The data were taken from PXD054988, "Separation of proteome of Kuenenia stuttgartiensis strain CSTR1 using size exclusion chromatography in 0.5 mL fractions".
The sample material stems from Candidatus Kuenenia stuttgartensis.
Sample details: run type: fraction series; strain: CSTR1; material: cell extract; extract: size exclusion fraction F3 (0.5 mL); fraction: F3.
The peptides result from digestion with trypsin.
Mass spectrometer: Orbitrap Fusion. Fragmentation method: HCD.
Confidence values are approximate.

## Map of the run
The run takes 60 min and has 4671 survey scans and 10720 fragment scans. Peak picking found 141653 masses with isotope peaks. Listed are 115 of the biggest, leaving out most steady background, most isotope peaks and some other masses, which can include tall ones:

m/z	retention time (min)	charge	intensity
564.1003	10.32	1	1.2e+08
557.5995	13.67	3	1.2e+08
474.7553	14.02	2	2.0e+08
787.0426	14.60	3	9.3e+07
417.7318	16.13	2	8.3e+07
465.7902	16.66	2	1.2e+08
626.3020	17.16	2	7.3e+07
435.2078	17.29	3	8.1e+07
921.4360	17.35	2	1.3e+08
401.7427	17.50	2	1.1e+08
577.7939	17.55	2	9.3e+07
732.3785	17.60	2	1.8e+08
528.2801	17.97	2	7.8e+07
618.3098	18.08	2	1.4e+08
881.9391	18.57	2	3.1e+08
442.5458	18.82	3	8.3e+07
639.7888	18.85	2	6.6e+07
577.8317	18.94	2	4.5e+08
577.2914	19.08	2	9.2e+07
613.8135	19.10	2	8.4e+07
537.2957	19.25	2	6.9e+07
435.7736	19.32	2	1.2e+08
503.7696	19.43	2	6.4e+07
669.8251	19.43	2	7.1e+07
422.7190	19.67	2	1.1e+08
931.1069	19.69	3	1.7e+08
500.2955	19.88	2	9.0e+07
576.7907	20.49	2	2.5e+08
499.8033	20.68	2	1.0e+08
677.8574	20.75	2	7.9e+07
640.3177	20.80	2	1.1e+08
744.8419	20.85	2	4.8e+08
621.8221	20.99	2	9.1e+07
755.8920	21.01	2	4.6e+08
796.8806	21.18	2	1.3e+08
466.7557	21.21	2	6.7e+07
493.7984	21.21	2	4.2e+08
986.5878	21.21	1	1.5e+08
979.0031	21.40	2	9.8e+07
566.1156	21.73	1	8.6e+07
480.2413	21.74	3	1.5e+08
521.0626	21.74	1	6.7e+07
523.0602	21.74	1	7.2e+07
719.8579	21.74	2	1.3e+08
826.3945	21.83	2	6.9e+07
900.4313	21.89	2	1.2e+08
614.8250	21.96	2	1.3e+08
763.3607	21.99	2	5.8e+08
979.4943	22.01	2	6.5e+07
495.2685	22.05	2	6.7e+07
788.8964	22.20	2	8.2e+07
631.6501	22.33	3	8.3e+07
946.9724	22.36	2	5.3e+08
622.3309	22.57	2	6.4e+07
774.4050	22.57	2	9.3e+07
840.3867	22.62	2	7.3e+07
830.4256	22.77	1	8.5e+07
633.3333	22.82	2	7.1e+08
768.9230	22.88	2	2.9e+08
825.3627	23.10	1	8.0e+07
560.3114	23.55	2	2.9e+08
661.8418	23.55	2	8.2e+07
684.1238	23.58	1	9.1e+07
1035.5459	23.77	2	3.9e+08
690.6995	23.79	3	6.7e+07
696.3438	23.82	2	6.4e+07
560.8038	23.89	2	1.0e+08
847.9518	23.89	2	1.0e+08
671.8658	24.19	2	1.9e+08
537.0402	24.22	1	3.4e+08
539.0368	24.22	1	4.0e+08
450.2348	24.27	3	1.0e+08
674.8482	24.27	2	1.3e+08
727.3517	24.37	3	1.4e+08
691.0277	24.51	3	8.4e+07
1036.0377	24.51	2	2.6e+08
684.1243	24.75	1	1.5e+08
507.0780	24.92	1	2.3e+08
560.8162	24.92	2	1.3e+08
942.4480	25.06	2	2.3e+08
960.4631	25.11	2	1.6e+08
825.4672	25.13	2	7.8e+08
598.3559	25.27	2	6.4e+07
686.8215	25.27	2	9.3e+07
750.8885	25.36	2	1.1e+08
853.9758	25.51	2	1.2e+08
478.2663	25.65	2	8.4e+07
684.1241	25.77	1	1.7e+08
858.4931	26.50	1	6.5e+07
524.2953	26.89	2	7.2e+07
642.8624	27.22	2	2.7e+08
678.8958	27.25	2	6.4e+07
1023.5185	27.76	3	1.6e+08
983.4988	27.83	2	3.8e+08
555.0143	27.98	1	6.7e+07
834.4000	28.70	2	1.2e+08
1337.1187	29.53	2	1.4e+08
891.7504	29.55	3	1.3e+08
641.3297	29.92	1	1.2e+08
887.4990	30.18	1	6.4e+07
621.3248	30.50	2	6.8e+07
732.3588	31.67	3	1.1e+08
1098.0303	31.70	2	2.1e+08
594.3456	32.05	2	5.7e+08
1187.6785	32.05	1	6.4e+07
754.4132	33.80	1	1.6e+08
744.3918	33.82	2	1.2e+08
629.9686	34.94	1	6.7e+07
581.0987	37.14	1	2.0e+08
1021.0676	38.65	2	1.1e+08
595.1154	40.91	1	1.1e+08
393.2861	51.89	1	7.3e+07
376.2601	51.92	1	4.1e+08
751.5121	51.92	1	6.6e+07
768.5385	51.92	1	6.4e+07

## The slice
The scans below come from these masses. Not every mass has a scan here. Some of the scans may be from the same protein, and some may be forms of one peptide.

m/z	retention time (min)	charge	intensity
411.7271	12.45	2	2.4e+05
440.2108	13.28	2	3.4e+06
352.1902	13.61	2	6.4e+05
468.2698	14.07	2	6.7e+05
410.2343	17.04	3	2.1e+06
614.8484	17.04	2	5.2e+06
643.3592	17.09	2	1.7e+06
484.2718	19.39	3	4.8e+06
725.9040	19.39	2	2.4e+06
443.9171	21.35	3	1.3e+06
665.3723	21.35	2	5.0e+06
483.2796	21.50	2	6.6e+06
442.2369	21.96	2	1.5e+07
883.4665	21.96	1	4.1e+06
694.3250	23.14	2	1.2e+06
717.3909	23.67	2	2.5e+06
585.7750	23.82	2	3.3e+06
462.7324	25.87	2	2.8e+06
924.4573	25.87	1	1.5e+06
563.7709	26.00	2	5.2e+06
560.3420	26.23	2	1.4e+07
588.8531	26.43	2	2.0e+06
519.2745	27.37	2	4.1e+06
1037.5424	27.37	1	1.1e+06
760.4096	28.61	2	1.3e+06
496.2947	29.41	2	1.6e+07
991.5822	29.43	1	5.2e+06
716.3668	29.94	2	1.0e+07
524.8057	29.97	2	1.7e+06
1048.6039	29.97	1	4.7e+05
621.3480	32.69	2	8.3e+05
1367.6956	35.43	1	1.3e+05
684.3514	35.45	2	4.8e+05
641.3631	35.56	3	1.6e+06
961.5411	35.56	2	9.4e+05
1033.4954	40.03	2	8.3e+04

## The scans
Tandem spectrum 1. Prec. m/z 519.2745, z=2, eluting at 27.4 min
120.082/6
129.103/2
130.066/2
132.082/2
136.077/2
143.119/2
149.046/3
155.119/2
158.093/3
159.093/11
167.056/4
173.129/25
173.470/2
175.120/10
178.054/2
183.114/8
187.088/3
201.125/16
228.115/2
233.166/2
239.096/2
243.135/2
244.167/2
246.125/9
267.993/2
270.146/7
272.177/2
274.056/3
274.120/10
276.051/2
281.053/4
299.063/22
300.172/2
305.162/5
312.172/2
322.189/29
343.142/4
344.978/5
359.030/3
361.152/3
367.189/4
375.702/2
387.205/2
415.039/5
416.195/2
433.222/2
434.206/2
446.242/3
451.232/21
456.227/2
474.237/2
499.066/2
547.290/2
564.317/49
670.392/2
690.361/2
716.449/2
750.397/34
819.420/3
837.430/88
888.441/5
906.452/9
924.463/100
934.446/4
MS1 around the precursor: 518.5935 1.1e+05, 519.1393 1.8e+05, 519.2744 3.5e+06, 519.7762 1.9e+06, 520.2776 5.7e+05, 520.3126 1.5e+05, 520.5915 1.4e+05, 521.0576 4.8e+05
Marked peaks: 175.12 y1 | 322.19 y2 | 451.23 y3 | 564.32 y4 | 750.40 y5 | 375.70 y5++ | 837.43 y6 | 924.46 y7 | 201.13 b2 | 474.24 b4 | 158.09 y1-NH3 | 305.16 y2-NH3 | 433.22 y3-H2O | 434.21 y3-NH3 | 547.29 y4-NH3 | 367.19 y5-NH3++ | 819.42 y6-H2O | 906.45 y7-H2O | 183.11 b2-H2O | 270.15 b3-H2O | 456.23 b4-H2O | 173.13 a2 | 446.24 a4 | 243.14 internal LE | 246.13 internal SW-CO | 272.18 internal WL-CO | 274.12 internal SW | 300.17 internal WL | 343.14 internal SSW-H2O | 361.15 internal SSW | 387.21 internal SWL | 120.08 immonium F | 159.09 immonium W
Proposed peptide: ISSWLEFR
Reliability: secure, 99%
Not ruled out: none
From: Small ribosomal subunit protein uS4 (rpsD, A0A2C9CID0, Kuenenia stuttgartiensis)

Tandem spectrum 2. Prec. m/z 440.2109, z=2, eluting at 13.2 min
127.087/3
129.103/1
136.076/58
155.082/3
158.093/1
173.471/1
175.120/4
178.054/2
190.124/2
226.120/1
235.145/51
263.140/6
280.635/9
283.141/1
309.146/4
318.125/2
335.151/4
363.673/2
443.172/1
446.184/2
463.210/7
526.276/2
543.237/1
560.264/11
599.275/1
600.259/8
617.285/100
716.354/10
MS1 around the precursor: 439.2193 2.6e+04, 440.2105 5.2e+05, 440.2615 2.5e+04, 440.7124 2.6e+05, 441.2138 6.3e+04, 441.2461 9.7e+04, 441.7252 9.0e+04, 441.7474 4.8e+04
Marked peaks: 175.12 y1 | 335.15 y2 | 463.21 y3 | 560.26 y4 | 280.64 y4++ | 617.29 y5 | 309.15 y5++ | 716.35 y6 | 263.14 b2 | 158.09 y1-NH3 | 318.13 y2-NH3 | 446.18 y3-NH3 | 543.24 y4-NH3 | 600.26 y5-NH3 | 235.15 a2 | 127.09 internal GP-CO | 155.08 internal GP | 226.12 internal PQ | 283.14 internal GPQ | 443.17 internal GPQC[+57.0215] | 136.08 immonium Y
Proposed peptide: YVGPQC[+57.0215]R
Reliability: secure, 99%
Not ruled out: none
From: Small ribosomal subunit protein uS4 (rpsD, A0A2C9CID0, Kuenenia stuttgartiensis)

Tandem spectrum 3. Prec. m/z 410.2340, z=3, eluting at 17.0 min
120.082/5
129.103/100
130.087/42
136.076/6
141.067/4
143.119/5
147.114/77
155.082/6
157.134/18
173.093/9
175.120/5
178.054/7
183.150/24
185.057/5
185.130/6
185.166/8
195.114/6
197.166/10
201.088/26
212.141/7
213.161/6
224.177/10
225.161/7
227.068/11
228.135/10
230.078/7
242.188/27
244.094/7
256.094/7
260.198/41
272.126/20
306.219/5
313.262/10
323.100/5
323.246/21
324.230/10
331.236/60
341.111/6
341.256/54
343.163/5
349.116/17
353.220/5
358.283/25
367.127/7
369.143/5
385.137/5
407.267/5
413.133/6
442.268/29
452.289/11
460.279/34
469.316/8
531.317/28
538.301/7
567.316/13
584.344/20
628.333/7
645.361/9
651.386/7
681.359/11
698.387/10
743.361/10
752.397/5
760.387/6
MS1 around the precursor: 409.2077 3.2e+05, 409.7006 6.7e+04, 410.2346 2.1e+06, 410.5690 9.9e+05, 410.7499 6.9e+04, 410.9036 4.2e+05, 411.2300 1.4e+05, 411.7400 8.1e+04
Marked peaks: 147.11 y1 | 260.20 y2 | 331.24 y3 | 460.28 y4 | 531.32 y5 | 645.36 y6 | 760.39 y7 | 242.19 b2 | 341.26 b3 | 469.32 b4 | 584.34 b5 | 698.39 b6 | 129.10 y1-H2O | 130.09 y1-NH3 | 442.27 y4-H2O | 628.33 y6-NH3 | 743.36 y7-NH3 | 224.18 b2-H2O | 225.16 b2-NH3 | 323.25 b3-H2O | 324.23 b3-NH3 | 452.29 b4-NH3 | 567.32 b5-NH3 | 681.36 b6-NH3 | 752.40 b7-NH3 | 313.26 a3 | 157.13 internal AL-CO | 173.09 internal AE-CO | 185.13 internal AL | 185.17 internal LV-CO | 201.09 internal AE | 213.16 internal LV | 228.14 internal VQ | 230.08 internal DN | 244.09 internal QD | 272.13 internal AEA | 343.16 internal VQD
Proposed peptide: KLVQDNAEALK
Reliability: secure, 99%
Not ruled out: none
From: Small ribosomal subunit protein uS4 (rpsD, A0A2C9CID0, Kuenenia stuttgartiensis)

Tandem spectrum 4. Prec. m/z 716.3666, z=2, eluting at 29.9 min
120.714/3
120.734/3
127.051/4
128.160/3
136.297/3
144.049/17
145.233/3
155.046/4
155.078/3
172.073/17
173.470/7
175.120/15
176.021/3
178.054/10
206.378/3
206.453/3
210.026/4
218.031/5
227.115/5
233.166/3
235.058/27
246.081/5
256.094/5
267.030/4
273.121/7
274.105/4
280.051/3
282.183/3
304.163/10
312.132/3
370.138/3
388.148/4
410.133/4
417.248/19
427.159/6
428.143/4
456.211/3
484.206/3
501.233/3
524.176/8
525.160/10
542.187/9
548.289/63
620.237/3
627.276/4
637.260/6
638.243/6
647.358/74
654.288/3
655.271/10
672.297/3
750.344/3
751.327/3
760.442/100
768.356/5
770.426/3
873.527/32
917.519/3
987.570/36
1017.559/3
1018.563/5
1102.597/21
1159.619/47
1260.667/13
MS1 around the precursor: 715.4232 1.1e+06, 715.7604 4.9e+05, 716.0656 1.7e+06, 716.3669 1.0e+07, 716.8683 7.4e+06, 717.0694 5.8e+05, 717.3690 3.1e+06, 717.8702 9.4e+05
Marked peaks: 175.12 y1 | 304.16 y2 | 417.25 y3 | 548.29 y4 | 647.36 y5 | 760.44 y6 | 873.53 y7 | 987.57 y8 | 1102.60 y9 | 1159.62 y10 | 1260.67 y11 | 172.07 b2 | 273.12 b3 | 672.30 b7 | 155.05 b2-NH3 | 256.09 b3-NH3 | 312.13 b4-H2O | 427.16 b5-H2O | 428.14 b5-NH3 | 542.19 b6-NH3 | 654.29 b7-H2O | 655.27 b7-NH3 | 768.36 b8-NH3 | 274.11 internal TGD | 388.15 internal NTGD
Proposed peptide: GNTGDNLLVMLER
Reliability: secure, 99%
Not ruled out: none
From: Small ribosomal subunit protein uS4 (rpsD, A0A2C9CID0, Kuenenia stuttgartiensis)

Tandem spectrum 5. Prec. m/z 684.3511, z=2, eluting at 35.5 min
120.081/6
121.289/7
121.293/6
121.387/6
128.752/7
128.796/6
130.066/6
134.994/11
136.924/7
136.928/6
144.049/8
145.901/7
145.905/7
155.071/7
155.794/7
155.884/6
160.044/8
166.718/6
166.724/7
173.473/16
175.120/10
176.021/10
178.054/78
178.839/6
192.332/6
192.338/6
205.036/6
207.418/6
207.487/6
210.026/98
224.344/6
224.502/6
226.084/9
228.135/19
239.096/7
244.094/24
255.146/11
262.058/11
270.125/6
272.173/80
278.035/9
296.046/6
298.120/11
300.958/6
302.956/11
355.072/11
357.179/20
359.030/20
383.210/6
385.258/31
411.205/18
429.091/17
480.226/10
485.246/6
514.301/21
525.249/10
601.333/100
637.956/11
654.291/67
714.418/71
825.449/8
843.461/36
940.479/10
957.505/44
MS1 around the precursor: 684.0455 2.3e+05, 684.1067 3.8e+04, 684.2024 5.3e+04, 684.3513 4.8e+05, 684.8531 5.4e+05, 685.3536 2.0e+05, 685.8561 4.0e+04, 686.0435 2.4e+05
Marked peaks: 175.12 y1 | 272.17 y2 | 385.26 y3 | 514.30 y4 | 601.33 y5 | 714.42 y6 | 843.46 y7 | 957.51 y8 | 298.12 b2 | 411.21 b3 | 525.25 b4 | 654.29 b5 | 255.15 y2-NH3 | 825.45 y7-H2O | 940.48 y8-NH3 | 270.13 a2 | 383.21 a3 | 226.08 internal NE-H2O | 228.14 internal LN | 244.09 internal NE | 357.18 internal LNE
Proposed peptide: [-17.0265]-QWLNELSEIPR
Reliability: secure, 99%
Not ruled out: none
From: Protein GrpE (grpE, Q1Q022, Kuenenia stuttgartiensis)

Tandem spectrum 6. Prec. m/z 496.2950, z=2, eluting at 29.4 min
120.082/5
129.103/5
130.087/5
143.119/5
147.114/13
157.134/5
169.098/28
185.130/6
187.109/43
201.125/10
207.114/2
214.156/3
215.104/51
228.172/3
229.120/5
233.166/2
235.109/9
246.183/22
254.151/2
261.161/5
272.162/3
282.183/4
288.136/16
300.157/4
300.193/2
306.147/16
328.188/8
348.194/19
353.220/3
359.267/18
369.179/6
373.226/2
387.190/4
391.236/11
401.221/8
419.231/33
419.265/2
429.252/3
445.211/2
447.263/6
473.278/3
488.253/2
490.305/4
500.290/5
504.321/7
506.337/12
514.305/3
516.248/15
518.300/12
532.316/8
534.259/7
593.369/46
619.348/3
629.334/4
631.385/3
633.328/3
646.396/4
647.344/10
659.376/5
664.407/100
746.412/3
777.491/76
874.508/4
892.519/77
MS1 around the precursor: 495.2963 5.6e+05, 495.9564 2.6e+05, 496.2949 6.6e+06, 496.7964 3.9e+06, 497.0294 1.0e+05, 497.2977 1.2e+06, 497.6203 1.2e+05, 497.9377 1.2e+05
Marked peaks: 147.11 y1 | 246.18 y2 | 359.27 y3 | 506.34 y4 | 593.37 y5 | 664.41 y6 | 777.49 y7 | 892.52 y8 | 215.10 b2 | 328.19 b3 | 633.33 b6 | 746.41 b7 | 129.10 y1-H2O | 130.09 y1-NH3 | 228.17 y2-H2O | 646.40 y6-H2O | 874.51 y8-H2O | 187.11 a2 | 300.19 a3 | 157.13 internal IA-CO | 185.13 internal IA | 201.13 internal DI-CO | 207.11 internal SF-CO | 229.12 internal DI | 233.17 internal FL-CO | 235.11 internal SF | 254.15 internal IAS-H2O | 261.16 internal FL | 272.16 internal IAS | 288.14 internal ASF-H2O | 300.16 internal DIA | 306.15 internal ASF | 348.19 internal SFL | 387.19 internal DIAS | 419.23 internal IASF | 447.26 internal SFLV | 120.08 immonium F
Proposed peptide: VDIASFLVK
Reliability: secure, 99%
Not ruled out: none
From: Small ribosomal subunit protein uS4 (rpsD, A0A2C9CID0, Kuenenia stuttgartiensis)

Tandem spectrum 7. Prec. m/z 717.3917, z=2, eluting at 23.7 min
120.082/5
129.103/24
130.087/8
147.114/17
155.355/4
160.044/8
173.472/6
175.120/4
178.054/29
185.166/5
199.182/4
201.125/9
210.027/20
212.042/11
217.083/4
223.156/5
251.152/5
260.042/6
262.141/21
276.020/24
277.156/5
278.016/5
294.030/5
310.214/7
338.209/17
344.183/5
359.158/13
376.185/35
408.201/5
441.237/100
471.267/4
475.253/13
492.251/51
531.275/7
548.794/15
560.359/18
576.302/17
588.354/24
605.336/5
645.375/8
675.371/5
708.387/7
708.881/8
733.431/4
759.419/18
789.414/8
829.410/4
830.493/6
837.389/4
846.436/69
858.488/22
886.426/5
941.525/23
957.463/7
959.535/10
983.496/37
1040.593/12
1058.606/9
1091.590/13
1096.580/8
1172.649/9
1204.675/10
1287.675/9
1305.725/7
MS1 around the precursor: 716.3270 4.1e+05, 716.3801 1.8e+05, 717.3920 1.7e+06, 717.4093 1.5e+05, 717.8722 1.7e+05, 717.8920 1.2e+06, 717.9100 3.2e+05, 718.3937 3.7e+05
Marked peaks: 147.11 y1 | 262.14 y2 | 376.19 y3 | 475.25 y4 | 576.30 y5 | 675.37 y6 | 789.41 y7 | 846.44 y8 | 983.50 y9 | 492.25 y9++ | 1096.58 y10 | 548.79 y10++ | 605.34 y11++ | 338.21 b3 | 588.35 b5 | 645.38 b6 | 759.42 b7 | 858.49 b8 | 959.54 b9 | 1058.61 b10 | 1172.65 b11 | 1287.68 b12 | 129.10 y1-H2O | 130.09 y1-NH3 | 359.16 y3-NH3 | 829.41 y8-NH3 | 1305.73 y12-NH3 | 941.53 b9-H2O | 471.27 b9-H2O++ | 1040.59 b10-H2O | 310.21 a3 | 560.36 a5 | 830.49 a8 | 708.39 prec-H2O++ | 708.88 prec-NH3++ | 201.13 internal VT | 223.16 internal LH-CO | 251.15 internal LH | 408.20 internal HGNV
Proposed peptide: [-17.0265]-QLILHGNVTVNDK
Reliability: secure, 99%
Not ruled out: none
From: Small ribosomal subunit protein uS4 (rpsD, A0A2C9CID0, Kuenenia stuttgartiensis)

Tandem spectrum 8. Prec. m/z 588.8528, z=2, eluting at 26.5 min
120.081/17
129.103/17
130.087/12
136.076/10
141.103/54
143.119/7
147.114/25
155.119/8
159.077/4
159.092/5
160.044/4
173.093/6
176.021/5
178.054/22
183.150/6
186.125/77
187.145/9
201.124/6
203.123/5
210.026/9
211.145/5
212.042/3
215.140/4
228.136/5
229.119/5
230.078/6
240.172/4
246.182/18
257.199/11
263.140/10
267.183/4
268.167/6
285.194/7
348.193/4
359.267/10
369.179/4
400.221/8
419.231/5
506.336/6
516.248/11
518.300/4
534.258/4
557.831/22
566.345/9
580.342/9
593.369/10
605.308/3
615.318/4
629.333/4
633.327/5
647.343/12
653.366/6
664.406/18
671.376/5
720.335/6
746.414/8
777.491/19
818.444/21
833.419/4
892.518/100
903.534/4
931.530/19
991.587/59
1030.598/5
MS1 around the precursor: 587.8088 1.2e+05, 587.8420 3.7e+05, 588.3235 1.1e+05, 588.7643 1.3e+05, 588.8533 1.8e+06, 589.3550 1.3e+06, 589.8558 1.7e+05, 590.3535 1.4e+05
Against scan 6, this peptide measures about 185.12 Da heavier. Shared peaks include scan 6's y1, y2, y3, y4, y5, y6, y7 and y8. Shifted by that mass: scan 6's b2 to 400.22 (b3 here), b6 to 818.44 (b7 here), b7 to 931.53 (b8 here).
Marked peaks: 147.11 y1 | 246.18 y2 | 359.27 y3 | 506.34 y4 | 593.37 y5 | 664.41 y6 | 777.49 y7 | 892.52 y8 | 991.59 y9 | 186.13 b1 | 285.19 b2 | 400.22 b3 | 671.38 b6 | 818.44 b7 | 931.53 b8 | 1030.60 b9 | 129.10 y1-H2O | 130.09 y1-NH3 | 267.18 b2-H2O | 268.17 b2-NH3 | 653.37 b6-H2O | 257.20 a2 | 903.53 a8 | 580.34 prec-NH3++ | 159.08 internal AS | 201.12 internal DI-CO | 229.12 internal DI | 348.19 internal SFL | 419.23 internal IASF | 120.08 immonium F
Proposed peptide: [+57.0215]-KVDIASFLVK
Reliability: favoured, 80%
Not ruled out: K[+57.0215]VDIASFLVK, outside chance, 10%
The peaks do not settle the modification site.
From: Small ribosomal subunit protein uS4 (rpsD, A0A2C9CID0, Kuenenia stuttgartiensis)

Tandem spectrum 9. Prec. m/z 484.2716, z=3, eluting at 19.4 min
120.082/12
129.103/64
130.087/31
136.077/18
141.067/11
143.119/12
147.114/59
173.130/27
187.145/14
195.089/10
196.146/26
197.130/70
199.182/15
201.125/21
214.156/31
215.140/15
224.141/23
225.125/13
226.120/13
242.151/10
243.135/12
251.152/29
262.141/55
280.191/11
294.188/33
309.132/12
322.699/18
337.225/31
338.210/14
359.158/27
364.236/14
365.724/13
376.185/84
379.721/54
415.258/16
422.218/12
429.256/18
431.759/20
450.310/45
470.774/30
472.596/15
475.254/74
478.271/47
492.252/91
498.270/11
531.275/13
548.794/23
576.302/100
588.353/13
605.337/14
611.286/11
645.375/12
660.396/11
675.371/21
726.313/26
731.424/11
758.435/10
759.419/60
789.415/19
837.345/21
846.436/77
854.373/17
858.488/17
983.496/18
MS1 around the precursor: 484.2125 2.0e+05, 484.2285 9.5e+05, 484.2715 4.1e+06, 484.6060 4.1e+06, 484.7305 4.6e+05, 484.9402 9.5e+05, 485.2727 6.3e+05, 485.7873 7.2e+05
Relative to scan 7, this peptide measures about 17.02 Da heavier. The peaks in common include scan 7's y5, y6, y7, y8, y9, y9++, y10++ and y11++.
Marked peaks: 147.11 y1 | 262.14 y2 | 376.19 y3 | 475.25 y4 | 576.30 y5 | 675.37 y6 | 789.42 y7 | 846.44 y8 | 983.50 y9 | 492.25 y9++ | 548.79 y10++ | 605.34 y11++ | 242.15 b2 | 129.10 y1-H2O | 130.09 y1-NH3 | 359.16 y3-NH3 | 224.14 b2-H2O | 225.13 b2-NH3 | 337.23 b3-H2O | 338.21 b3-NH3 | 450.31 b4-H2O | 588.35 b5-NH3 | 294.19 b5-H2O++ | 645.38 b6-NH3 | 322.70 b6-H2O++ | 758.44 b7-H2O | 759.42 b7-NH3 | 379.72 b7-H2O++ | 858.49 b8-NH3 | 429.26 b8-H2O++ | 214.16 a2 | 478.27 prec-H2O+++ | 173.13 internal VT-CO | 195.09 internal HG | 201.13 internal VT | 251.15 internal LH | 309.13 internal HGN | 364.24 internal ILH | 422.22 internal LHGN
Proposed peptide: QLILHGNVTVNDK
Reliability: secure, 99%
Not ruled out: none
From: Small ribosomal subunit protein uS4 (rpsD, A0A2C9CID0, Kuenenia stuttgartiensis)

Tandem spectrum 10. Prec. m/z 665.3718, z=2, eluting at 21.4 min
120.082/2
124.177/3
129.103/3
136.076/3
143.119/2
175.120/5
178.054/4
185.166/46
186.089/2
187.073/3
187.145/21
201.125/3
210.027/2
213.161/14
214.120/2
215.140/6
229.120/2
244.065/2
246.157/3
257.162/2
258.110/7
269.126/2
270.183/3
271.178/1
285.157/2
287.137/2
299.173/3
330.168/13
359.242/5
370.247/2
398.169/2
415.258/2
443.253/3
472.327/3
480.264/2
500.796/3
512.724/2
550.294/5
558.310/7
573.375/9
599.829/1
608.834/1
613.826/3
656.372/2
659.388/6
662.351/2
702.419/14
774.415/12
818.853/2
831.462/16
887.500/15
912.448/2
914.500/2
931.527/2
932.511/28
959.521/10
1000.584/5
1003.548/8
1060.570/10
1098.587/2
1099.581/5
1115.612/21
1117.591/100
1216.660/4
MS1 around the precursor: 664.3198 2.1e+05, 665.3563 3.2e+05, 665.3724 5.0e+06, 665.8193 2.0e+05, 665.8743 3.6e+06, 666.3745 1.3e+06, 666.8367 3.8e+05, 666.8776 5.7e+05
Marked peaks: 175.12 y1 | 246.16 y2 | 359.24 y3 | 472.33 y4 | 573.38 y5 | 702.42 y6 | 831.46 y7 | 932.51 y8 | 1003.55 y9 | 1060.57 y10 | 1117.59 y11 | 1216.66 y12 | 608.83 y12++ | 213.16 b2 | 270.18 b3 | 914.50 y8-H2O | 1099.58 y11-H2O | 550.29 y11-H2O++ | 599.83 y12-H2O++ | 185.17 a2 | 656.37 prec-H2O++ | 186.09 internal GGA | 187.15 internal TI-CO | 214.12 internal VGG | 215.14 internal TI | 285.16 internal VGGA | 287.14 internal GGAT
Proposed peptide: LVGGATEETIIAR
Reliability: secure, 99%
Not ruled out: none
From: Flotillin-like protein FloA (floA, A0A6G7GWM8, Kuenenia stuttgartiensis)

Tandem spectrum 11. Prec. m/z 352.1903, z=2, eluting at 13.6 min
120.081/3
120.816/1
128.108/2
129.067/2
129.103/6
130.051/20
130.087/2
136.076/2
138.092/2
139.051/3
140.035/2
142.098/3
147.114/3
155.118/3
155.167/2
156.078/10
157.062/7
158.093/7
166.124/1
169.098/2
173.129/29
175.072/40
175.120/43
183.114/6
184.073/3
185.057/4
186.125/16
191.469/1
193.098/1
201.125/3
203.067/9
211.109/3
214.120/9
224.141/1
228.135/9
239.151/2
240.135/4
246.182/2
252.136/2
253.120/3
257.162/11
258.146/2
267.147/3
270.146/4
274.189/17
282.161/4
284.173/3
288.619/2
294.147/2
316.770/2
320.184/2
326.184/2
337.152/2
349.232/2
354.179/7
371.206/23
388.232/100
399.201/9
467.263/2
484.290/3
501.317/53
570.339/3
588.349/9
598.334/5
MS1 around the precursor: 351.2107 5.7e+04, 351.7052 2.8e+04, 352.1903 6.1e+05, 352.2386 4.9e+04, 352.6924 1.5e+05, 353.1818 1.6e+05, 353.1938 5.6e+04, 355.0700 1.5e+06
Marked peaks: no ion series assigned
Proposed peptide: unassigned

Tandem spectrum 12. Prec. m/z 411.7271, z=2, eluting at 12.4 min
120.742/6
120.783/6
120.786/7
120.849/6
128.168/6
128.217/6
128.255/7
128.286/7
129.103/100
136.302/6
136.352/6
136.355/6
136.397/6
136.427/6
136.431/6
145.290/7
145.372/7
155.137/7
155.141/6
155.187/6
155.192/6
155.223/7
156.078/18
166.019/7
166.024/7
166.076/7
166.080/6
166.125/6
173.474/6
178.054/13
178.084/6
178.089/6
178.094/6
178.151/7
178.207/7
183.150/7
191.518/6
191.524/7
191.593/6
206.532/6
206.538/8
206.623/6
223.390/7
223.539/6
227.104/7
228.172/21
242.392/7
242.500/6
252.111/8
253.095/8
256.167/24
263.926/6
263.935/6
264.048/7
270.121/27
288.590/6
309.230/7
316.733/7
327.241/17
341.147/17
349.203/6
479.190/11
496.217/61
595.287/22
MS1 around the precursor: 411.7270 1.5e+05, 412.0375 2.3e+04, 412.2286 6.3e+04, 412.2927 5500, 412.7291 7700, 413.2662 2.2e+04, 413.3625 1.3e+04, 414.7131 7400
Marked peaks: 156.08 y1 | 270.12 y2 | 496.22 y4 | 595.29 y5 | 228.17 b2 | 327.24 b3 | 252.11 y2-H2O | 253.10 y2-NH3 | 479.19 y4-NH3 | 309.23 b3-H2O | 341.15 internal PEN
Proposed peptide: VKVPENH
Reliability: probable, 85%
Not ruled out: none
From: Putative undeca heme containing cytochrome c protein (torC, Q1Q0V4, Kuenenia stuttgartiensis)

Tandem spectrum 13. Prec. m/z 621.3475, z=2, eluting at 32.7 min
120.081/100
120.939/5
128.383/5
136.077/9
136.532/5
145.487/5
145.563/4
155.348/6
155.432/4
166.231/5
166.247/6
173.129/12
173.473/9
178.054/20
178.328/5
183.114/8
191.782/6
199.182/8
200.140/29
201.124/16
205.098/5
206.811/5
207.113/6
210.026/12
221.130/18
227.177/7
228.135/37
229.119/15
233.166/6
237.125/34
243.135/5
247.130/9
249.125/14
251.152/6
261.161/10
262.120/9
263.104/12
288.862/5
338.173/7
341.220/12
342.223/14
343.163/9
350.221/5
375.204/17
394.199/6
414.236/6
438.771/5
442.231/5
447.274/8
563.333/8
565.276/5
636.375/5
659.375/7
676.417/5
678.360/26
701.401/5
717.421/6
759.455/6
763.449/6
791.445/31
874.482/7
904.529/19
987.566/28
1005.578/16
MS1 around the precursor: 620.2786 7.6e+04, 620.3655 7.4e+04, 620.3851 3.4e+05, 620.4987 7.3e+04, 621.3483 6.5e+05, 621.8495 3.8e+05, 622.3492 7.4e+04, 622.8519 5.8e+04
Marked peaks: 237.13 y2 | 338.17 y3 | 701.40 y6 | 229.12 b2 | 343.16 b3 | 442.23 b4 | 678.36 b6 | 791.45 b7 | 904.53 b8 | 1005.58 b9 | 987.57 b9-H2O | 201.12 a2 | 414.24 a4 | 763.45 a7 | 199.18 internal LL-CO | 221.13 internal TF-CO | 227.18 internal LL | 249.13 internal TF | 251.15 internal HL | 350.22 internal VHL | 120.08 immonium F
Proposed peptide: LDNVVHLLTFA
Reliability: secure, 99%
Not ruled out: none
From: Small ribosomal subunit protein uS4 (rpsD, A0A2C9CID0, Kuenenia stuttgartiensis)

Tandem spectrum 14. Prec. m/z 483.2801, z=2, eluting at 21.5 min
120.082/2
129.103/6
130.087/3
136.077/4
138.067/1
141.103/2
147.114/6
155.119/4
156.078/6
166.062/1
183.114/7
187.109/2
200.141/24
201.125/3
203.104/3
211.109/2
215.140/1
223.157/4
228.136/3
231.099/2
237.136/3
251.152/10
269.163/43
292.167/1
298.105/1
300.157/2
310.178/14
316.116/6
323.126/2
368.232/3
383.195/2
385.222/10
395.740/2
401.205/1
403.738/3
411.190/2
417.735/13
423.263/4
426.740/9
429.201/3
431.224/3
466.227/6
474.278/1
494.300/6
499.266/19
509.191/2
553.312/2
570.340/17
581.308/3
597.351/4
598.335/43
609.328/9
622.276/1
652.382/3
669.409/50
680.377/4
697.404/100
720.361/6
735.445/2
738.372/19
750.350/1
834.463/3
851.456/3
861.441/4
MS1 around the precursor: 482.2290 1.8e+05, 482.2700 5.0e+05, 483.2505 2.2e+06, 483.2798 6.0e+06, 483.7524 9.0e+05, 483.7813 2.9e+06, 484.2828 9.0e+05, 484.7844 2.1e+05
Marked peaks: 269.16 y2 | 368.23 y3 | 385.22 b3 | 499.27 b4 | 598.34 b5 | 697.40 b6 | 834.46 b7 | 417.74 b7++ | 251.15 y2-H2O | 581.31 b5-NH3 | 680.38 b6-NH3 | 570.34 a5 | 669.41 a6 | 474.28 prec-H2O++ | 237.14 internal VH
Proposed peptide: RLDNVVHL
Reliability: secure, 98%
Not ruled out: none
From: Small ribosomal subunit protein uS4 (rpsD, A0A2C9CID0, Kuenenia stuttgartiensis)

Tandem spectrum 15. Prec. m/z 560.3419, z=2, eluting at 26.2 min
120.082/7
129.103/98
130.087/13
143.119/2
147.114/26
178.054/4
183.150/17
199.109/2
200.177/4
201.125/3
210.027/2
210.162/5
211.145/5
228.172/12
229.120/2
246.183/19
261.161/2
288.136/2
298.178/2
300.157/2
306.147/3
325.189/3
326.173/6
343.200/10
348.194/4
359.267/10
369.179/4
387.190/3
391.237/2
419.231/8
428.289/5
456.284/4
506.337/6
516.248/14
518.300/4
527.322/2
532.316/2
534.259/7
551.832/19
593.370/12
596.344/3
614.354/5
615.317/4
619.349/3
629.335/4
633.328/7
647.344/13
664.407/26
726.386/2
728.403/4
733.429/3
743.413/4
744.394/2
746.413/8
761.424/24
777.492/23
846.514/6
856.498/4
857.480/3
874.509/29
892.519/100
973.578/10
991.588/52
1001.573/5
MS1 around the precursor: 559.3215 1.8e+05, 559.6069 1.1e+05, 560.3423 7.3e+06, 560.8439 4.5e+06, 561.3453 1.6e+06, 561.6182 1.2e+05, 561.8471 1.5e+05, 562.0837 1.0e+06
Compared with scan 6, the neutral mass is about 128.09 Da heavier. The peaks in common include scan 6's y1, y2, y3, y4, y5, y6, y7 and y8. Moved by the same mass: scan 6's b2 to 343.20 (b3 here), b3 to 456.28 (b4 here), b6 to 761.42 (b7 here), b7 to 874.51 (b8 here).
Marked peaks: 147.11 y1 | 246.18 y2 | 359.27 y3 | 506.34 y4 | 593.37 y5 | 664.41 y6 | 777.49 y7 | 892.52 y8 | 991.59 y9 | 228.17 b2 | 343.20 b3 | 456.28 b4 | 527.32 b5 | 614.35 b6 | 761.42 b7 | 874.51 b8 | 973.58 b9 | 129.10 y1-H2O | 130.09 y1-NH3 | 210.16 b2-H2O | 211.15 b2-NH3 | 325.19 b3-H2O | 326.17 b3-NH3 | 596.34 b6-H2O | 743.41 b7-H2O | 744.39 b7-NH3 | 856.50 b8-H2O | 857.48 b8-NH3 | 200.18 a2 | 428.29 a4 | 733.43 a7 | 846.51 a8 | 551.83 prec-NH3++ | 201.13 internal DI-CO | 229.12 internal DI | 261.16 internal FL | 288.14 internal ASF-H2O | 300.16 internal DIA | 306.15 internal ASF | 348.19 internal SFL | 387.19 internal DIAS | 419.23 internal IASF | 120.08 immonium F
Proposed peptide: KVDIASFLVK
Reliability: secure, 99%
Not ruled out: none
From: Small ribosomal subunit protein uS4 (rpsD, A0A2C9CID0, Kuenenia stuttgartiensis)

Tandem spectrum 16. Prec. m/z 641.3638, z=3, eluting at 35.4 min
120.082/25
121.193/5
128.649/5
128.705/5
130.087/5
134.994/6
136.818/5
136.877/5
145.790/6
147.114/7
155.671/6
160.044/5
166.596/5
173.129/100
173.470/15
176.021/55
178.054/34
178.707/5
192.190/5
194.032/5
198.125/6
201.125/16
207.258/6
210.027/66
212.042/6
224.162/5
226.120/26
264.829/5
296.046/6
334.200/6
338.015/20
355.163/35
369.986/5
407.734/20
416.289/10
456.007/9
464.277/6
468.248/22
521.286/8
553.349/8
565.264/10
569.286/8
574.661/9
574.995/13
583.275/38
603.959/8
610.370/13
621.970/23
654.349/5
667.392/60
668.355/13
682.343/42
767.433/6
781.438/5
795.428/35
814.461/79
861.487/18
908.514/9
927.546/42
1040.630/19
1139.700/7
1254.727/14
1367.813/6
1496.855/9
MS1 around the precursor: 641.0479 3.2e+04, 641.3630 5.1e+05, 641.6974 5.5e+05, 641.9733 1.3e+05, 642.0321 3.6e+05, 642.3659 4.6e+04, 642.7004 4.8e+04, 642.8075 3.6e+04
Marked peaks: 147.11 y1 | 416.29 y4 | 553.35 y5 | 610.37 y6 | 667.39 y7 | 334.20 y7++ | 814.46 y8 | 407.73 y8++ | 927.55 y9 | 464.28 y9++ | 1040.63 y10 | 1139.70 y11 | 1254.73 y12 | 1367.81 y13 | 1496.86 y14 | 861.49 y16++ | 574.66 y16+++ | 201.13 b2 | 130.09 y1-NH3 | 173.13 a2 | 198.13 internal PQ-CO | 226.12 internal PQ | 355.16 internal PQE | 468.25 internal IPQE | 583.28 internal PQEID | 682.34 internal PQEIDV | 120.08 immonium F | 575.00 y16+++ isotope
Proposed peptide: SIPQEIDVLLFGGHGLVK
Reliability: secure, 99%
Not ruled out: none
From: Putative undeca heme containing cytochrome c protein (torC, Q1Q0V4, Kuenenia stuttgartiensis)

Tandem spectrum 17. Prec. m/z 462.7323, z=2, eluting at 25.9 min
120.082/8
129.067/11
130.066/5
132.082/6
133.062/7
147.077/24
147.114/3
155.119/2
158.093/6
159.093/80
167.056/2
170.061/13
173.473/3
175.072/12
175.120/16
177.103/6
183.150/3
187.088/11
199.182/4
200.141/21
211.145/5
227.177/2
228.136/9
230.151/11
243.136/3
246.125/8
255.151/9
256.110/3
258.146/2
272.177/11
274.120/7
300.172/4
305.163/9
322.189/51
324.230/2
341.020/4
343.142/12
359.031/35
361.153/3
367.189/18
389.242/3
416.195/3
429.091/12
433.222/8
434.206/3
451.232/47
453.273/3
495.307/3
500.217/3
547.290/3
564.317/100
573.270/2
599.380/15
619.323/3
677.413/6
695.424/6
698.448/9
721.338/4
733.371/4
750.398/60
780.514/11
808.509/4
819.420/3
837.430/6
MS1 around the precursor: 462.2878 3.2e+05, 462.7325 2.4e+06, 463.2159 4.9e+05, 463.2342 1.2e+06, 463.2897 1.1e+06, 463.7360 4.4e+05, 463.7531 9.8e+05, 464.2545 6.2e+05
Compared with scan 1, the neutral mass is about 113.08 Da lighter. Recurring here: that scan's y1, y2, y3, y4, y5 and y6. Moved by the same mass: scan 1's b4 to 361.15 (b3 here).
Marked peaks: 175.12 y1 | 322.19 y2 | 451.23 y3 | 564.32 y4 | 750.40 y5 | 837.43 y6 | 175.07 b2 | 361.15 b3 | 158.09 y1-NH3 | 305.16 y2-NH3 | 433.22 y3-H2O | 434.21 y3-NH3 | 547.29 y4-NH3 | 733.37 y5-NH3 | 367.19 y5-NH3++ | 819.42 y6-H2O | 343.14 b3-H2O | 147.08 a2 | 243.14 internal LE | 246.13 internal SW-CO | 256.11 internal SW-H2O | 272.18 internal WL-CO | 274.12 internal SW | 300.17 internal WL | 120.08 immonium F | 159.09 immonium W
Proposed peptide: SSWLEFR
Reliability: secure, 99%
Not ruled out: none
From: Small ribosomal subunit protein uS4 (rpsD, A0A2C9CID0, Kuenenia stuttgartiensis)

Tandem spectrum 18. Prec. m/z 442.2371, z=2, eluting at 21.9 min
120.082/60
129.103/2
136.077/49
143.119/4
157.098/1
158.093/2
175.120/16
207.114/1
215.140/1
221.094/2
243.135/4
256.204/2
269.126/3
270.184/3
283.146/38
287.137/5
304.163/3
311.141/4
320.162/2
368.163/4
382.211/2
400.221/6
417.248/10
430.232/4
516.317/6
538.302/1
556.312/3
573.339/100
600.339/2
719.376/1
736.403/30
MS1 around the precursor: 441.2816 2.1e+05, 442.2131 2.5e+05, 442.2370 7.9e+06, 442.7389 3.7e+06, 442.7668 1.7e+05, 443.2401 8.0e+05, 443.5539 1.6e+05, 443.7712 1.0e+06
Marked peaks: 175.12 y1 | 304.16 y2 | 417.25 y3 | 516.32 y4 | 573.34 y5 | 736.40 y6 | 311.14 b2 | 368.16 b3 | 158.09 y1-NH3 | 287.14 y2-NH3 | 400.22 y3-NH3 | 556.31 y5-NH3 | 719.38 y6-NH3 | 283.15 a2 | 129.10 internal GV-CO | 157.10 internal GV | 215.14 internal LE-CO | 221.09 internal YG | 243.14 internal LE | 270.18 internal GVL | 320.16 internal YGV | 120.08 immonium F | 136.08 immonium Y
Proposed peptide: FYGVLER
Reliability: secure, 99%
Not ruled out: none
From: Small ribosomal subunit protein uS4 (rpsD, A0A2C9CID0, Kuenenia stuttgartiensis)

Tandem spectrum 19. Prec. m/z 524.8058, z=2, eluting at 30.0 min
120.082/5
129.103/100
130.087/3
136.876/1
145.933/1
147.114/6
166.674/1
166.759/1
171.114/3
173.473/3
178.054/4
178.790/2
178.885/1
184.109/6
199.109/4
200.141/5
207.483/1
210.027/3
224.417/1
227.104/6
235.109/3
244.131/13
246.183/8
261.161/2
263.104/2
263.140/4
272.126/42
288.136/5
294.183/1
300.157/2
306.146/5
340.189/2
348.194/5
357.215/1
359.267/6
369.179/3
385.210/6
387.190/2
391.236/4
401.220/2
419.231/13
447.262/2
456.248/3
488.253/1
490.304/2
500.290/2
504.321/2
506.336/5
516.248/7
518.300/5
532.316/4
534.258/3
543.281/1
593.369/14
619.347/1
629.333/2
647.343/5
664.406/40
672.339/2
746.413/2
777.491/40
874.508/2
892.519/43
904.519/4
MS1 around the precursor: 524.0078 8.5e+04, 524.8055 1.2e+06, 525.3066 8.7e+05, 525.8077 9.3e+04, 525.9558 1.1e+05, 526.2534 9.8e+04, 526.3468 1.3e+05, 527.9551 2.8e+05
Against scan 6, the neutral mass is about 57.02 Da heavier. Recurring here: scan 6's y1, y2, y3, y4, y5, y6, y7 and y8. Moved by the same mass: scan 6's b2 to 272.13, b3 to 385.21.
Marked peaks: 147.11 y1 | 246.18 y2 | 359.27 y3 | 506.34 y4 | 593.37 y5 | 664.41 y6 | 777.49 y7 | 892.52 y8 | 272.13 b2 | 385.21 b3 | 456.25 b4 | 543.28 b5 | 130.09 y1-NH3 | 874.51 y8-H2O | 672.34 b6-H2O | 129.10 a1 | 244.13 a2 | 357.22 a3 | 235.11 internal SF | 261.16 internal FL | 288.14 internal ASF-H2O | 300.16 internal DIA | 306.15 internal ASF | 348.19 internal SFL | 387.19 internal DIAS | 419.23 internal IASF | 447.26 internal SFLV | 120.08 immonium F
Proposed peptide: [+57.0215]-VDIASFLVK
Reliability: probable, 85%
Not ruled out: none
From: Small ribosomal subunit protein uS4 (rpsD, A0A2C9CID0, Kuenenia stuttgartiensis)

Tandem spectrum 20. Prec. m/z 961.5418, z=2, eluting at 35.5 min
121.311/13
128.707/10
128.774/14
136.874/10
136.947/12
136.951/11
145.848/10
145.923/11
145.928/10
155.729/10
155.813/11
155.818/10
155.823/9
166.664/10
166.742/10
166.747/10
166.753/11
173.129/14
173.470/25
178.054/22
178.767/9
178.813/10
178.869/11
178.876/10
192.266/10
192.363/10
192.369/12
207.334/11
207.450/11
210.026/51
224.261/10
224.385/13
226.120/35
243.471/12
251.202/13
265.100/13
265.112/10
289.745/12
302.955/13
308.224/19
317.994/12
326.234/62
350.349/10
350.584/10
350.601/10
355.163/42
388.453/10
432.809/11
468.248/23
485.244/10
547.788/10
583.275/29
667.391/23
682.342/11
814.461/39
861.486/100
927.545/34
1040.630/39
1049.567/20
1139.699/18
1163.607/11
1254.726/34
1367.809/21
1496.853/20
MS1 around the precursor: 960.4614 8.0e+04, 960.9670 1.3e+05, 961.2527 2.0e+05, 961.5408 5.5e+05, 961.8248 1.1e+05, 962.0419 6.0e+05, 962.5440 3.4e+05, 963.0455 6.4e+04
The same neutral mass as scan 16, in a different charge state and at about the same time. Recurring here: scan 16's y8, y9, y10, y11, y12, y13, y14 and y16++.
Marked peaks: 667.39 y7 | 814.46 y8 | 927.55 y9 | 1040.63 y10 | 1139.70 y11 | 1254.73 y12 | 1367.81 y13 | 1496.85 y14 | 861.49 y16++ | 173.13 a2 | 355.16 internal PQE | 468.25 internal IPQE | 583.28 internal PQEID | 682.34 internal PQEIDV
Proposed peptide: SIPQEIDVLLFGGHGLVK
Reliability: secure, 99%
Not ruled out: none
From: Putative undeca heme containing cytochrome c protein (torC, Q1Q0V4, Kuenenia stuttgartiensis)

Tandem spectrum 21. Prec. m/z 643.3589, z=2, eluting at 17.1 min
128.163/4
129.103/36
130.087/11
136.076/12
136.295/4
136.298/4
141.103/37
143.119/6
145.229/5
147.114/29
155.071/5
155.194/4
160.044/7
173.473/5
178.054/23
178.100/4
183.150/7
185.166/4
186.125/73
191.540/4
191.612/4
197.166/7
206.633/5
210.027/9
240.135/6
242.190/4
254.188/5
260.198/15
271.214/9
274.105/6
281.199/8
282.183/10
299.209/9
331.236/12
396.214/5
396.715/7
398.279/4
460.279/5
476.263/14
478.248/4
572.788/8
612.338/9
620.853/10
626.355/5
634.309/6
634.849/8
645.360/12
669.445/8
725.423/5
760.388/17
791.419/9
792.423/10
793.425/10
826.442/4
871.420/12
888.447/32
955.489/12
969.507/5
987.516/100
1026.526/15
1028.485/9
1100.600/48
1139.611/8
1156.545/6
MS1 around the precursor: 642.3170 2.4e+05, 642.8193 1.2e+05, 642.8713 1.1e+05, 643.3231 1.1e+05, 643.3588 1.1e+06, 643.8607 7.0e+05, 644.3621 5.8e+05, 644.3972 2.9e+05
Compared with scan 3, the neutral mass is about 57.02 Da heavier. Recurring here: that scan's y1, y2, y3, y4, y6 and y7. Moved by the same mass: that scan's b2 to 299.21, b3 to 398.28.
Marked peaks: 147.11 y1 | 260.20 y2 | 331.24 y3 | 460.28 y4 | 645.36 y6 | 760.39 y7 | 888.45 y8 | 987.52 y9 | 1100.60 y10 | 186.13 b1 | 299.21 b2 | 398.28 b3 | 826.44 b7 | 955.49 b8 | 478.25 b8++ | 1026.53 b9 | 1139.61 b10 | 129.10 y1-H2O | 130.09 y1-NH3 | 242.19 y2-H2O | 871.42 y8-NH3 | 969.51 y9-H2O | 281.20 b2-H2O | 282.18 b2-NH3 | 271.21 a2 | 634.85 prec-NH3++
Proposed peptide: [+57.0215]-KLVQDNAEALK
Reliability: favoured, 80%
Not ruled out: K[+57.0215]LVQDNAEALK, outside chance, 10%
The peaks do not settle the modification site.
From: Small ribosomal subunit protein uS4 (rpsD, A0A2C9CID0, Kuenenia stuttgartiensis)

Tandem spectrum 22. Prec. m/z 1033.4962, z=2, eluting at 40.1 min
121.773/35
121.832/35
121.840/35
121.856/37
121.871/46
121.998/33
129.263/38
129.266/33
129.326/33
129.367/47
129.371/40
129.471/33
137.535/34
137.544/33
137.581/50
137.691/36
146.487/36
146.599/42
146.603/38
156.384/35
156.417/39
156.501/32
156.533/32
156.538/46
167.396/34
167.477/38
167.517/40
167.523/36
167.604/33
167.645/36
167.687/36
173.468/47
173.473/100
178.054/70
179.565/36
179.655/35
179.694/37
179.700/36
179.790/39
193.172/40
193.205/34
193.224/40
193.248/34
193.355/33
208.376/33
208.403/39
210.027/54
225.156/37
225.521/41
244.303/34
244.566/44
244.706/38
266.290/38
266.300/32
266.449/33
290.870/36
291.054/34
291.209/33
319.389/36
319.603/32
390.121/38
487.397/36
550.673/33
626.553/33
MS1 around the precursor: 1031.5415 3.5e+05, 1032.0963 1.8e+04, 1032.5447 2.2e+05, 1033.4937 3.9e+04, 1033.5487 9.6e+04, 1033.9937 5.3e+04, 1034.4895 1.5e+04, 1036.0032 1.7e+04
Marked peaks: no ion series assigned
Proposed peptide: none found

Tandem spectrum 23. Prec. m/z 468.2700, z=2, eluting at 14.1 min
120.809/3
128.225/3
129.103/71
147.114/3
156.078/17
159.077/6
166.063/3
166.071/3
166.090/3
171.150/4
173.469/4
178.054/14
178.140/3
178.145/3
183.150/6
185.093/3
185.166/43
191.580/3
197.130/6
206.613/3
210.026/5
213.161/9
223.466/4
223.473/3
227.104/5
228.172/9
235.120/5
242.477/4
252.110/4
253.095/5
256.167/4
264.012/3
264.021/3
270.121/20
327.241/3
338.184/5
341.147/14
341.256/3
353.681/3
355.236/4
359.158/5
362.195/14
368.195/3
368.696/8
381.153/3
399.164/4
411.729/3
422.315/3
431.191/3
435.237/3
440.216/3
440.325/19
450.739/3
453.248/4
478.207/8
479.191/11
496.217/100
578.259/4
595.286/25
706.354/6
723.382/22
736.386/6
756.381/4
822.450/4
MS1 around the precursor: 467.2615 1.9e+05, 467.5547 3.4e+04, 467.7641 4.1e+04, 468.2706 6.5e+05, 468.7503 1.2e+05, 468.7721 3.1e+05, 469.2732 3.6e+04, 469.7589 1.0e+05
Against scan 12, the neutral mass is about 113.09 Da heavier. Shared peaks include scan 12's y1, y2, y4 and y5. Shifted by that mass: scan 12's b2 to 341.26 (b3 here), b3 to 440.33 (b4 here).
Marked peaks: 156.08 y1 | 270.12 y2 | 399.16 y3 | 496.22 y4 | 595.29 y5 | 723.38 y6 | 362.20 y6++ | 822.45 y7 | 411.73 y7++ | 213.16 b2 | 341.26 b3 | 440.33 b4 | 252.11 y2-H2O | 253.10 y2-NH3 | 381.15 y3-H2O | 478.21 y4-H2O | 479.19 y4-NH3 | 578.26 y5-NH3 | 706.35 y6-NH3 | 353.68 y6-NH3++ | 422.32 b4-H2O | 185.17 a2 | 197.13 internal VP | 227.10 internal PE | 228.17 internal VK | 327.24 internal VKV | 341.15 internal PEN | 440.22 internal VPEN
Proposed peptide: LVKVPENH
Reliability: secure, 99%
Not ruled out: none
From: Putative undeca heme containing cytochrome c protein (torC, Q1Q0V4, Kuenenia stuttgartiensis)

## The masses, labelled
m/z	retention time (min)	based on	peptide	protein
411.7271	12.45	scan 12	VKVPENH	torC
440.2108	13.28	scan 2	YVGPQC[+57.0215]R	rpsD
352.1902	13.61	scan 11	unknown	-
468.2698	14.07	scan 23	LVKVPENH	torC
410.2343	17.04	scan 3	KLVQDNAEALK	rpsD
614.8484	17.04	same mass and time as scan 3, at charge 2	KLVQDNAEALK	rpsD
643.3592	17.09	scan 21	[+57.0215]-KLVQDNAEALK (site uncertain)	rpsD
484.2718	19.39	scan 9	QLILHGNVTVNDK	rpsD
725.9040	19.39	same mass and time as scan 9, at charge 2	QLILHGNVTVNDK	rpsD
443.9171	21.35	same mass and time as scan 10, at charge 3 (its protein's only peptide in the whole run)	LVGGATEETIIAR	floA (rests on one peptide)
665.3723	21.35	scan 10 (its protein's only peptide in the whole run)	LVGGATEETIIAR	floA (rests on one peptide)
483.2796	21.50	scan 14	RLDNVVHL	rpsD
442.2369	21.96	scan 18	FYGVLER	rpsD
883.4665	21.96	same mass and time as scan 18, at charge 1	FYGVLER	rpsD
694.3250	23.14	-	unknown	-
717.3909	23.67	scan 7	[-17.0265]-QLILHGNVTVNDK	rpsD
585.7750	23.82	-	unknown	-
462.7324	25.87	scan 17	SSWLEFR	rpsD
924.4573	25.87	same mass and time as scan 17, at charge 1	SSWLEFR	rpsD
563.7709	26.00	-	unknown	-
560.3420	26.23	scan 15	KVDIASFLVK	rpsD
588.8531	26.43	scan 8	[+57.0215]-KVDIASFLVK (site uncertain)	rpsD
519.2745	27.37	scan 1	ISSWLEFR	rpsD
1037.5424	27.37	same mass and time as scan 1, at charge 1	ISSWLEFR	rpsD
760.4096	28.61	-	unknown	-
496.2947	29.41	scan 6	VDIASFLVK	rpsD
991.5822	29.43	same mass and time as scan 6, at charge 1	VDIASFLVK	rpsD
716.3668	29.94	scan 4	GNTGDNLLVMLER	rpsD
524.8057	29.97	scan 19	[+57.0215]-VDIASFLVK	rpsD
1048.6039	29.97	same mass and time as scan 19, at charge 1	[+57.0215]-VDIASFLVK	rpsD
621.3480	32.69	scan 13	LDNVVHLLTFA	rpsD
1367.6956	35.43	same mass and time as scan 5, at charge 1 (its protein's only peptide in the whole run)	[-17.0265]-QWLNELSEIPR	grpE (rests on one peptide)
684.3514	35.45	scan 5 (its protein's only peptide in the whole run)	[-17.0265]-QWLNELSEIPR	grpE (rests on one peptide)
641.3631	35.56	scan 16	SIPQEIDVLLFGGHGLVK	torC
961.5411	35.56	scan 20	SIPQEIDVLLFGGHGLVK	torC
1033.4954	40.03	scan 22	unknown	-

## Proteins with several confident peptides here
- Scans 1, 2, 3, 4, 6, 7, 8, 9, 13, 14, 15, 17, 18, 19 and 21: 11 peptides of Small ribosomal subunit protein uS4 (rpsD, A0A2C9CID0, Kuenenia stuttgartiensis). These scans cover residues 27-33, 89-95, 109-133, 141-163, 178-188 and 192-199 of its 231 residues.
- Scans 12, 16, 20 and 23: 3 peptides of Putative undeca heme containing cytochrome c protein (torC, Q1Q0V4, Kuenenia stuttgartiensis). These scans cover residues 382-404 of its 404 residues.